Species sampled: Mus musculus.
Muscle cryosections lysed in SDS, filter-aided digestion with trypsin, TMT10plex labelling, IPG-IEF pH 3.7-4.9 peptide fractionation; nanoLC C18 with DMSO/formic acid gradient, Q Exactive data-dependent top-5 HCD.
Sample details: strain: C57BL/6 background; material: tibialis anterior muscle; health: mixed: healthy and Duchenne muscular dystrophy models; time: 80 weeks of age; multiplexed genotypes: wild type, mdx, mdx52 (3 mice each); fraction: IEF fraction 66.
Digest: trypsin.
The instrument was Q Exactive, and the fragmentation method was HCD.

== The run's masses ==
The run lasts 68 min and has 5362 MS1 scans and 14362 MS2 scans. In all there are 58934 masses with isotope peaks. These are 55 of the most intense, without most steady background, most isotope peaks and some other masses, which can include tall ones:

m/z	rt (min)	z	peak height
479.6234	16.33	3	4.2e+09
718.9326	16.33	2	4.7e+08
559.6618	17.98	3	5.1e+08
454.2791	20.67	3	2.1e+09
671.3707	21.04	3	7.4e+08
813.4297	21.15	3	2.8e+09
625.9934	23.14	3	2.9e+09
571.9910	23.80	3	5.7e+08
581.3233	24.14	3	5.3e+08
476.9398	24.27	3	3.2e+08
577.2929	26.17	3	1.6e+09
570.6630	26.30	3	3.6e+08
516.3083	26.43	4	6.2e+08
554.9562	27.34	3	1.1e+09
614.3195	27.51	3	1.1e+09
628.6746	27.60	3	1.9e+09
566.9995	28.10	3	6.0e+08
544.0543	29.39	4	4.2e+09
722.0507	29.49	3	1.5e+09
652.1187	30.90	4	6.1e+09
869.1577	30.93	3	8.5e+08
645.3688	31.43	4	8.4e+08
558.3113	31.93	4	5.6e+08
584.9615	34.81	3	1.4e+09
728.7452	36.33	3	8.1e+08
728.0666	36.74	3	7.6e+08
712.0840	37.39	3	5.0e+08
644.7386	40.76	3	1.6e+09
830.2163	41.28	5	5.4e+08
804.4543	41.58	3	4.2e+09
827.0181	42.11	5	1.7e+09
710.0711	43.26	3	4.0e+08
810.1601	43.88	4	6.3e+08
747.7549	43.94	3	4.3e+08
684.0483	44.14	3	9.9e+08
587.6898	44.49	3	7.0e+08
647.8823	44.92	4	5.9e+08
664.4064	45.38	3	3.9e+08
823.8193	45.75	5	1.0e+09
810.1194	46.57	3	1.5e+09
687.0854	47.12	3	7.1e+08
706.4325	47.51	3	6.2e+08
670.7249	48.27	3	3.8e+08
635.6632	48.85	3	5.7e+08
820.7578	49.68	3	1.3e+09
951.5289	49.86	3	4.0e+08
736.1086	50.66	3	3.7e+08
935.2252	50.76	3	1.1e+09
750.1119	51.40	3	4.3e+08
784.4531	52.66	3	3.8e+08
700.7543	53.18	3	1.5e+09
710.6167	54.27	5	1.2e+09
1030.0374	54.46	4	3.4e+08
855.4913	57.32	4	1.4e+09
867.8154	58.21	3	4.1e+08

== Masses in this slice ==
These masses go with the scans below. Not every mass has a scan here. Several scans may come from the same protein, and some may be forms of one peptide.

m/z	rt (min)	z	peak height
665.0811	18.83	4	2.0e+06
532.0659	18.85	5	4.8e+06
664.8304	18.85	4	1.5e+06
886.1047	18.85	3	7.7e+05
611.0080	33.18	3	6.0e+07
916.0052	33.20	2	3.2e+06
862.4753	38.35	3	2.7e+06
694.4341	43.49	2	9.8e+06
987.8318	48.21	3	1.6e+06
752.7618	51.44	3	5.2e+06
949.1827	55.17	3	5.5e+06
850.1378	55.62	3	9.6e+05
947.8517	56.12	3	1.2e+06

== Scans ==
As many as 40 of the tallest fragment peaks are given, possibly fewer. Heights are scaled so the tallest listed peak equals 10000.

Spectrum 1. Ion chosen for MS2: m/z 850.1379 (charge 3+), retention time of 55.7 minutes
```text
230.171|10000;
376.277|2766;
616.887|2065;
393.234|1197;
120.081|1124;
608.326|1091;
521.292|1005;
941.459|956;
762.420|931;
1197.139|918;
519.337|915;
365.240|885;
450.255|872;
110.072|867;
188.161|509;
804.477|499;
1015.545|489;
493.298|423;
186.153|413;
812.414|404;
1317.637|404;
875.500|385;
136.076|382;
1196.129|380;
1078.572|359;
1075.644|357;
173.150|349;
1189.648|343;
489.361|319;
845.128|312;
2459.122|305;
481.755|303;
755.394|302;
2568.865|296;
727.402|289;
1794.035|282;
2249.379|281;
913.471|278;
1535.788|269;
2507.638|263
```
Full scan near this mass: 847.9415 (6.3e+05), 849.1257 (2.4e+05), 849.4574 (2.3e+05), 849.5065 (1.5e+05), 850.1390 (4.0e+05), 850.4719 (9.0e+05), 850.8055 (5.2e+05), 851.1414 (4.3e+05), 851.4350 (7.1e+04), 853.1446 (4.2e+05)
Rank 1: (+229.16)-YGASFGEFIDK(+229.16)LNEE(+14.02)K(+229.16)
Match confidence: 90%
Protein: ATP synthase peripheral stalk subunit b, mitochondrial (Atp5pb, Q9CQQ7)
Marked peaks: 120.081 -> F immonium; 136.076 -> Y immonium; 230.171 -> cleaved tag; 365.240 -> a1+; 376.277 -> y1+; 393.234 -> b1+; 450.255 -> b2+; 493.298 -> a3+; 519.337 -> y2+; 521.292 -> b3+; 608.326 -> b4+; 616.887 -> y6++; 727.402 -> a5+; 755.394 -> b5+; 762.420 -> y4+; 804.477 -> y9++; 812.414 -> b6+; 875.500 -> y5+; 941.459 -> b7+; 1015.545 -> b14++

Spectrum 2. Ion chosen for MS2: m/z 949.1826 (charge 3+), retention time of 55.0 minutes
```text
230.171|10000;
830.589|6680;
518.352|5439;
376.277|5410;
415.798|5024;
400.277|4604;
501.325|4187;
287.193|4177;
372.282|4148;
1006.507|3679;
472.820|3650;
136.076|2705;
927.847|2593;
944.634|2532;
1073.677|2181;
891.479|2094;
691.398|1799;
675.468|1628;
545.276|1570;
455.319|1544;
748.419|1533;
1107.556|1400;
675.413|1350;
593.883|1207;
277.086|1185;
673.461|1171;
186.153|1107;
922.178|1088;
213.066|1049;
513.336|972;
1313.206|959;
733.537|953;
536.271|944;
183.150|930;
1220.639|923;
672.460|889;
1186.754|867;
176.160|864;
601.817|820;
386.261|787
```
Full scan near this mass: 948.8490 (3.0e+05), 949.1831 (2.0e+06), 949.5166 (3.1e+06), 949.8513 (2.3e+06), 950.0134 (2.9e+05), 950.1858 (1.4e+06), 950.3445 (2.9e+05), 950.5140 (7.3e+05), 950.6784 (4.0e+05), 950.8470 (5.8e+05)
Rank 1: (+229.16)-GITW(+3.99)GEETLM(+15.99)EYLENPK(+229.16)K(+229.16)
Match confidence: 90%
Protein: Cytochrome c (CYCS, P62894, Bos taurus), a common contaminant
Marked peaks: 136.076 -> Y immonium; 230.171 -> cleaved tag; 277.086 -> M(+15.99)E internal; 287.193 -> b1+; 372.282 -> a2+; 376.277 -> y1+; 400.277 -> b2+; 415.798 -> y3++; 455.319 -> PK(+229.16) internal; 472.820 -> y4++; 501.325 -> b3+; 593.883 -> y6++; 675.413 -> y7++; 691.398 -> b4+; 733.537 -> y2+; 748.419 -> b5+; 830.589 -> y3+; 927.847 -> precursor-CH4SO+++; 944.634 -> y4+; 1006.507 -> b7+; 1073.677 -> y5+; 1107.556 -> b8+; 1186.754 -> y6+; 1220.639 -> b9+

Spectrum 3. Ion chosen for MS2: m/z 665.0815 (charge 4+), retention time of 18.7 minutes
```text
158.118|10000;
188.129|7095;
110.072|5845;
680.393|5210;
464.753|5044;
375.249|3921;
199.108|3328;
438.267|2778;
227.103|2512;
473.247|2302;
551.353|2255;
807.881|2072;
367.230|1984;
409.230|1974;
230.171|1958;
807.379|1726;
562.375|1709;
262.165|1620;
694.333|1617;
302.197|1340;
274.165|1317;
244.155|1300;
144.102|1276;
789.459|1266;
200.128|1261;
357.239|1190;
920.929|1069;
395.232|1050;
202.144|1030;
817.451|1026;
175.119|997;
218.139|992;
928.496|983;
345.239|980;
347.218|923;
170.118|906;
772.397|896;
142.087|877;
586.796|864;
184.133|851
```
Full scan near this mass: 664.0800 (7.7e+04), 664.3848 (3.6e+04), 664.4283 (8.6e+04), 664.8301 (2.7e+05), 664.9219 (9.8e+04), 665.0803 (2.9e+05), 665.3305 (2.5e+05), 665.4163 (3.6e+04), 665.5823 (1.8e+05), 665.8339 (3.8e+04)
Rank 1: (+229.16)-HALEHPEPESEQN(+0.98)GLERPGSGR at M+1
Match confidence: 85%
Protein: Ankyrin repeat domain-containing protein 2 (Ankrd2, Q9WV06)
Marked peaks: 110.072 -> H immonium; 175.119 -> y1+; 230.171 -> cleaved tag; 367.230 -> b1+; 409.230 -> b5++; 438.267 -> b2+; 464.753 -> y9++; 473.247 -> y5+; 551.353 -> b3+; 680.393 -> b4+; 694.333 -> y13++; 789.459 -> a5+; 817.451 -> b5+; 928.496 -> y9+

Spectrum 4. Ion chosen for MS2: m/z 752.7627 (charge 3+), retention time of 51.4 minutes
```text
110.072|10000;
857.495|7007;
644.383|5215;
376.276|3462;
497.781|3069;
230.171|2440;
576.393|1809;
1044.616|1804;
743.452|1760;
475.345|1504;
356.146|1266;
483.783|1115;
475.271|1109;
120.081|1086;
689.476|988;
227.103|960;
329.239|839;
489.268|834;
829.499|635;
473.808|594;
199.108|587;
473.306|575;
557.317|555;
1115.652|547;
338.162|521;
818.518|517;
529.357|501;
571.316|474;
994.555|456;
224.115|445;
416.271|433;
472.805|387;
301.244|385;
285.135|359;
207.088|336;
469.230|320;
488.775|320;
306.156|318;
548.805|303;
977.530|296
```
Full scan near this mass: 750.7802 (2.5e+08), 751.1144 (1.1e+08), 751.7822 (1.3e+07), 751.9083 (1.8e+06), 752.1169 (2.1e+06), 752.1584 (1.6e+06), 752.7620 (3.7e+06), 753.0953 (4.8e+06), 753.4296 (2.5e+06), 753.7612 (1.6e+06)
Rank 1: (+229.16)-VSLDVNHFAPEELTVK(+229.16)
Match confidence: 99%
Protein: Heat shock protein beta-1 (Hspb1, P14602)
Marked peaks: 110.072 -> H immonium; 120.081 -> F immonium; 199.108 -> PE-CO internal; 227.103 -> PE internal; 230.171 -> cleaved tag; 285.135 -> HF internal; 301.244 -> a1+; 329.239 -> b1+; 356.146 -> PEE internal; 376.276 -> y1+; 416.271 -> b2+; 469.230 -> PEEL internal; 475.345 -> y2+; 488.775 -> b7-H2O++; 489.268 -> b7-NH3++; 497.781 -> b7++; 529.357 -> b3+; 571.316 -> b8++; 576.393 -> y3+; 644.383 -> b4+; 689.476 -> y4+; 743.452 -> b5+; 818.518 -> y5+; 829.499 -> a6+; 857.495 -> b6+; 977.530 -> b7-NH3+; 994.555 -> b7+; 1044.616 -> y7+; 1115.652 -> y8+

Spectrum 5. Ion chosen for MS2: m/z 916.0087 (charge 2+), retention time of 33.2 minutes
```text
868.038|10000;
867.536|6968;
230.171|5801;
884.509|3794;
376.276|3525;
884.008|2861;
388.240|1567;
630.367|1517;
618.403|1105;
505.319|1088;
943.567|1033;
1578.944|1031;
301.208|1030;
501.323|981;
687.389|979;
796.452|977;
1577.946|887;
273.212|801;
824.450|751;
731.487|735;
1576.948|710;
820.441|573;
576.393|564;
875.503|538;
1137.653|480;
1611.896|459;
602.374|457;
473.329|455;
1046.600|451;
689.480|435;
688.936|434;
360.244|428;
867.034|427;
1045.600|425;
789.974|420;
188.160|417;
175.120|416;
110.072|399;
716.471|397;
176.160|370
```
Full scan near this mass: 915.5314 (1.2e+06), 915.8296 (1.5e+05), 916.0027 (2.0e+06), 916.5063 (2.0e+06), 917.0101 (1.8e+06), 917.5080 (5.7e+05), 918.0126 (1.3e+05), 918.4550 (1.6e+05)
Rank 1: (+229.16)-ASLEGHM(+15.99)EILEK(+229.16)
Match confidence: 99%
Protein: Ankyrin repeat domain-containing protein 2 (Ankrd2, Q9WV06)
Marked peaks: 110.072 -> H immonium; 230.171 -> cleaved tag; 273.212 -> a1+; 301.208 -> b1+; 360.244 -> a2+; 376.276 -> y1+; 388.240 -> b2+; 473.329 -> a3+; 501.323 -> b3+; 505.319 -> y2+; 602.374 -> a4+; 618.403 -> y3+; 630.367 -> b4+; 687.389 -> b5+; 731.487 -> y4+; 796.452 -> a6+; 824.450 -> b6+; 884.008 -> precursor-CH4SO++; 884.509 -> precursor-CH4SO++ isotope; 943.567 -> y6-CH4SO+; 1137.653 -> y8-CH4SO+

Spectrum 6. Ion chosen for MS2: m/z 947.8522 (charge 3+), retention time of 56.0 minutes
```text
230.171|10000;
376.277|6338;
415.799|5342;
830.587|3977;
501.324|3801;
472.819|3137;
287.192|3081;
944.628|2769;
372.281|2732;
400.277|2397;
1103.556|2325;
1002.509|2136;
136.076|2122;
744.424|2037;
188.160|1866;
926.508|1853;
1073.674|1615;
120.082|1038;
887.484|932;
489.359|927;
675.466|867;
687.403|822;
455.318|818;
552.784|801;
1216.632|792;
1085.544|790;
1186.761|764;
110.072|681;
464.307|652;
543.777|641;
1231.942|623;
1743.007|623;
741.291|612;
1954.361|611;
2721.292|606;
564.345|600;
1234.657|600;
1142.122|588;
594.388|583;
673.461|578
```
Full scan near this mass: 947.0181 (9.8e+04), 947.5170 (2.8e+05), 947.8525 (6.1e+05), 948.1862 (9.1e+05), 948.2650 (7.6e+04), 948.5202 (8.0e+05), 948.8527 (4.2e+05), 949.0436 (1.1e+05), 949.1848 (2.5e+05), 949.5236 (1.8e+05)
Against scan 2, this peptide measures about 3.99 Da lighter. The peaks in common include scan 2's b3+, y1+, y3+, y3++, y4+, y4++, y5+ and y6+. Shifted by that mass: that scan's b4+ to 687.403, b5+ to 744.424, b7+ to 1002.509, b8+ to 1103.556, b9+ to 1216.632.
Rank 1: (+229.16)-GITWGEETLM(+15.99)EYLENPK(+229.16)K(+229.16)
Match confidence: 99%
Protein: Cytochrome c (CYCS, P62894, Bos taurus), a common contaminant
Marked peaks: 136.076 -> Y immonium; 230.171 -> cleaved tag; 287.192 -> b1+; 372.281 -> a2+; 376.277 -> y1+; 400.277 -> b2+; 415.799 -> y3++; 455.318 -> PK(+229.16) internal; 464.307 -> y4-NH3++; 472.819 -> y4++; 501.324 -> b3+; 687.403 -> b4+; 744.424 -> b5+; 830.587 -> y3+; 944.628 -> y4+; 1002.509 -> b7+; 1073.674 -> y5+; 1085.544 -> b8-H2O+; 1103.556 -> b8+; 1186.761 -> y6+; 1216.632 -> b9+

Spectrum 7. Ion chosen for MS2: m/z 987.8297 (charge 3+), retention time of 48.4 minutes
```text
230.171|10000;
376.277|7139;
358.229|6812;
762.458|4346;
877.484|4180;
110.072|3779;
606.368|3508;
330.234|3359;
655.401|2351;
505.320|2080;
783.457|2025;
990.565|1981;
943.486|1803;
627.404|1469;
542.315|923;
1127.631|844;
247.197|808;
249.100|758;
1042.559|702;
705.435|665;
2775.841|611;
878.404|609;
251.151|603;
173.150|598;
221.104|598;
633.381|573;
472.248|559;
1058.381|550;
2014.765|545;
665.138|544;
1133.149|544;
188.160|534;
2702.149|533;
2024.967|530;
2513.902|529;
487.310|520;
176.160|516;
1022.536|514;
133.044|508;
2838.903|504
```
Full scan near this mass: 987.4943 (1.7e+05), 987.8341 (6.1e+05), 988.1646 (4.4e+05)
Rank 1: (+229.16)-QPSIQC(+57.02)VC(+57.02)M(+15.99)NLQEHLN(+0.98)GVTEK(+229.16) at M+1
Match confidence: 90%
Protein: Fructose-2,6-bisphosphatase TIGAR (Tigar, Q8BZA9)
Marked peaks: 110.072 -> H immonium; 133.044 -> C(cam) immonium; 230.171 -> cleaved tag; 251.151 -> HL internal; 330.234 -> a1+; 358.229 -> b1+; 376.277 -> y1+; 487.310 -> y2-H2O+; 505.320 -> y2+; 542.315 -> b3+; 606.368 -> y3+; 627.404 -> a4+; 655.401 -> b4+; 705.435 -> y4+; 762.458 -> y5+; 783.457 -> b5+; 877.484 -> y6+; 943.486 -> b6+; 990.565 -> y7+; 1042.559 -> b7+; 1127.631 -> y8+

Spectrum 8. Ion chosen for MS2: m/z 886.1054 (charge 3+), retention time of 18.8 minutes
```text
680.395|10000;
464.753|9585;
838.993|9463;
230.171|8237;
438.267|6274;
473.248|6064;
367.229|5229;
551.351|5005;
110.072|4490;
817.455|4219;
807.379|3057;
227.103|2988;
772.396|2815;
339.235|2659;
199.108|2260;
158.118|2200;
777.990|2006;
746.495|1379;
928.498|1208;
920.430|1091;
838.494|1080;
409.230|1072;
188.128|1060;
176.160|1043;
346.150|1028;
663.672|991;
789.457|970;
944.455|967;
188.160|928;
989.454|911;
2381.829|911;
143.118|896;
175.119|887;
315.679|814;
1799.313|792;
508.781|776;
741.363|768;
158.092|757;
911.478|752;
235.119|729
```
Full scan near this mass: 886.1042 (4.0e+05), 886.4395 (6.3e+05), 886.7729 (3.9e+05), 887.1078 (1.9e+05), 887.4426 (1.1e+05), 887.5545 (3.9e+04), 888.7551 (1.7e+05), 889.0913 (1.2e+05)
Rank 1: (+229.16)-HALEHPEPESEQN(+0.98)GLERPGSGR
Match confidence: 90%
Protein: Ankyrin repeat domain-containing protein 2 (Ankrd2, Q9WV06)
Marked peaks: 110.072 -> H immonium; 158.092 -> y1-NH3+; 175.119 -> y1+; 199.108 -> PE-CO internal; 227.103 -> PE internal; 230.171 -> cleaved tag; 235.119 -> HP internal; 339.235 -> a1+; 367.229 -> b1+; 409.230 -> b5++; 438.267 -> b2+; 464.753 -> y9++; 473.248 -> y5+; 551.351 -> b3+; 680.395 -> b4+; 741.363 -> y7-NH3+; 789.457 -> a5+; 817.455 -> b5+; 911.478 -> y9-NH3+; 920.430 -> y17++; 928.498 -> y9+

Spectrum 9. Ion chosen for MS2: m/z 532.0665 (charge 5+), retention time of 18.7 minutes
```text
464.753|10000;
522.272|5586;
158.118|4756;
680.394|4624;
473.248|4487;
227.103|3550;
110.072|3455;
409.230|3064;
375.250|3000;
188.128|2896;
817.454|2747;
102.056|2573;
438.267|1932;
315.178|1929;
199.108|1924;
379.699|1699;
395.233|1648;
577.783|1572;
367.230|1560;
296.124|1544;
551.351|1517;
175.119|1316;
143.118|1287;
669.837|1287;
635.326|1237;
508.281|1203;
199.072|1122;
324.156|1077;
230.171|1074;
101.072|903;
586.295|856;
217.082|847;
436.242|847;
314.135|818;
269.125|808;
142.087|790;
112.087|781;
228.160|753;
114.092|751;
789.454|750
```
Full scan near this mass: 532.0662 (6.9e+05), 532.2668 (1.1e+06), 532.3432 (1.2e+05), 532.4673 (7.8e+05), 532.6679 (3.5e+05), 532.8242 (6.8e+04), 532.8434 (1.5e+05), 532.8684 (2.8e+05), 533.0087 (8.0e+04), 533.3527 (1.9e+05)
Same neutral mass as scan 8, at another charge and at about the same time. Recurring here: scan 8's b2+, b3+, b4+, b5+, b5++, y1+, y5+ and y9++.
Rank 1: (+229.16)-HALEHPEPESEQN(+0.98)GLERPGSGR
Match confidence: 90%
Competing matches: (+229.16)-HALEHPEPESEQ(+0.98)NGLERPGSGR (5%)
The peaks do not settle the modification site.
Protein: Ankyrin repeat domain-containing protein 2 (Ankrd2, Q9WV06)
Marked peaks for the first candidate: 101.072 -> Q immonium; 102.056 -> E immonium; 110.072 -> H immonium; 112.087 -> R-NH3 immonium; 175.119 -> y1+; 199.072 -> ES-H2O internal; 199.108 -> PE-CO internal; 217.082 -> ES internal; 227.103 -> PE internal; 230.171 -> cleaved tag; 296.124 -> PES-H2O internal; 314.135 -> PES internal; 315.178 -> y6++; 324.156 -> PEP internal; 367.230 -> b1+; 379.699 -> y7++; 409.230 -> b5++; 436.242 -> y8++; 438.267 -> b2+; 464.753 -> y9++; 473.248 -> y5+; 551.351 -> b3+; 577.783 -> y11-NH3++; 586.295 -> y11++; 635.326 -> b9++; 669.837 -> b10-H2O++; 680.394 -> b4+; 789.454 -> a5+; 817.454 -> b5+

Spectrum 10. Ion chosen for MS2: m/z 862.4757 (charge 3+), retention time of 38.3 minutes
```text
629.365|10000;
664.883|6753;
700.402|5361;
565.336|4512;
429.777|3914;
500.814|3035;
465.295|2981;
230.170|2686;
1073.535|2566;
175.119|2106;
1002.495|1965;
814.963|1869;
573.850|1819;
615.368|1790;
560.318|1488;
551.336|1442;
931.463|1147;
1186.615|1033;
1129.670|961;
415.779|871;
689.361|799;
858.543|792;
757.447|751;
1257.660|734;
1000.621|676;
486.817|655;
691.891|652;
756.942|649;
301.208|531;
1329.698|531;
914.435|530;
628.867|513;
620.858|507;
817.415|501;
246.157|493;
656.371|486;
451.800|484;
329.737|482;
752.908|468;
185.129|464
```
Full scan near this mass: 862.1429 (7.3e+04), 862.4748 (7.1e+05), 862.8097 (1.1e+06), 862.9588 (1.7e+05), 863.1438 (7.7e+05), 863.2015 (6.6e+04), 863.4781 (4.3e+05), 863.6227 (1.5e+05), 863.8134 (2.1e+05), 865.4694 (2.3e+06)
Rank 1: (+229.16)-AK(+229.16)AEAAEQAALAANQESNIAR
Match confidence: 99%
Protein: Junctophilin-2 (Jph2, Q9ET78)
Marked peaks: 175.119 -> y1+; 185.129 -> AL internal; 230.170 -> cleaved tag; 246.157 -> y2+; 301.208 -> b1+; 329.737 -> b2++; 429.777 -> b4++; 465.295 -> b5++; 500.814 -> b6++; 560.318 -> y5+; 565.336 -> b7++; 629.365 -> b8++; 656.371 -> b9-NH3++; 664.883 -> b9++; 689.361 -> y6+; 691.891 -> b10-NH3++; 700.402 -> b10++; 756.942 -> b11++; 757.447 -> b11++ isotope; 817.415 -> y7+; 858.543 -> b4+; 914.435 -> y8-NH3+; 931.463 -> y8+; 1000.621 -> b6+; 1002.495 -> y9+; 1073.535 -> y10+; 1129.670 -> b7+; 1186.615 -> y11+; 1257.660 -> y12+

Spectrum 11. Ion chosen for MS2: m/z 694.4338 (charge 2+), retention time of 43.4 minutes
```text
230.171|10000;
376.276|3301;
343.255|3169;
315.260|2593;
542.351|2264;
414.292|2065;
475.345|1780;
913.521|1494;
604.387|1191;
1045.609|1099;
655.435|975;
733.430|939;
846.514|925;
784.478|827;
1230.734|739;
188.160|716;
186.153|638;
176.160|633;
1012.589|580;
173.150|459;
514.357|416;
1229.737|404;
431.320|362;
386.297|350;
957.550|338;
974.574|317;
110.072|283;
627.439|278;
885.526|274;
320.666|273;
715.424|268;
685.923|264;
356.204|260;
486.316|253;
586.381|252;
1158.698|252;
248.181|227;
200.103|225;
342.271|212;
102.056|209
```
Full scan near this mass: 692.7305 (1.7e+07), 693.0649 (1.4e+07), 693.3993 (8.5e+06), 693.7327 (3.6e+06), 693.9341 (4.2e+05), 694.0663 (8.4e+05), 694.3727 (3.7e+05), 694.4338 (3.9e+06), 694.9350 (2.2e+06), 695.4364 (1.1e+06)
Rank 1: (+229.16)-IAQLEEVK(+229.16)
Match confidence: 99%
Protein: ATP synthase peripheral stalk subunit b, mitochondrial (Atp5pb, Q9CQQ7)
Marked peaks: 102.056 -> E immonium; 200.103 -> AQ internal; 230.171 -> cleaved tag; 315.260 -> a1+; 343.255 -> b1+; 376.276 -> y1+; 386.297 -> a2+; 414.292 -> b2+; 475.345 -> y2+; 514.357 -> a3+; 542.351 -> b3+; 586.381 -> y3-H2O+; 604.387 -> y3+; 627.439 -> a4+; 655.435 -> b4+; 685.923 -> precursor-NH3++; 715.424 -> y4-H2O+; 733.430 -> y4+; 784.478 -> b5+; 846.514 -> y5+; 885.526 -> a6+; 913.521 -> b6+; 957.550 -> y6-NH3+; 974.574 -> y6+; 1012.589 -> b7+; 1045.609 -> y7+

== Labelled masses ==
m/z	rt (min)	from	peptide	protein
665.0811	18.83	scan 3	(+229.16)-HALEHPEPESEQN(+0.98)GLERPGSGR at M+1	Ankrd2
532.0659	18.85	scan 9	(+229.16)-HALEHPEPESEQN(+0.98)GLERPGSGR (site uncertain)	Ankrd2
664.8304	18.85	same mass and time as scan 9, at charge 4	(+229.16)-HALEHPEPESEQN(+0.98)GLERPGSGR (site uncertain)	Ankrd2
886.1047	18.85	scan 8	(+229.16)-HALEHPEPESEQN(+0.98)GLERPGSGR	Ankrd2
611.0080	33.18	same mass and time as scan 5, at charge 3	(+229.16)-ASLEGHM(+15.99)EILEK(+229.16)	Ankrd2
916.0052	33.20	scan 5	(+229.16)-ASLEGHM(+15.99)EILEK(+229.16)	Ankrd2
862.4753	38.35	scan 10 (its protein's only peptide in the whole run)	(+229.16)-AK(+229.16)AEAAEQAALAANQESNIAR	Jph2 (rests on one peptide)
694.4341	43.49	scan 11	(+229.16)-IAQLEEVK(+229.16)	Atp5pb
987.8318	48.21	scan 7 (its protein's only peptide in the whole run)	(+229.16)-QPSIQC(+57.02)VC(+57.02)M(+15.99)NLQEHLN(+0.98)GVTEK(+229.16) at M+1	Tigar (rests on one peptide)
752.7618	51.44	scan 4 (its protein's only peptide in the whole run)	(+229.16)-VSLDVNHFAPEELTVK(+229.16)	Hspb1 (rests on one peptide)
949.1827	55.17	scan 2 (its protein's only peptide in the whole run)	(+229.16)-GITW(+3.99)GEETLM(+15.99)EYLENPK(+229.16)K(+229.16)	CYCS of Bos taurus, a contaminant (rests on one peptide)
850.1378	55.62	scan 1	(+229.16)-YGASFGEFIDK(+229.16)LNEE(+14.02)K(+229.16)	Atp5pb
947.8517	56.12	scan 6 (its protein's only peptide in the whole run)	(+229.16)-GITWGEETLM(+15.99)EYLENPK(+229.16)K(+229.16)	CYCS of Bos taurus, a contaminant (rests on one peptide)

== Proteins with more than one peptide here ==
- Scans 1 and 11: 2 peptides of ATP synthase peripheral stalk subunit b, mitochondrial (Atp5pb, Q9CQQ7). These scans cover residues 116-139 of its 256 residues.
- Scans 3, 5, 8 and 9: 2 peptides of Ankyrin repeat domain-containing protein 2 (Ankrd2, Q9WV06). These scans cover residues 157-168 and 298-319 of its 328 residues.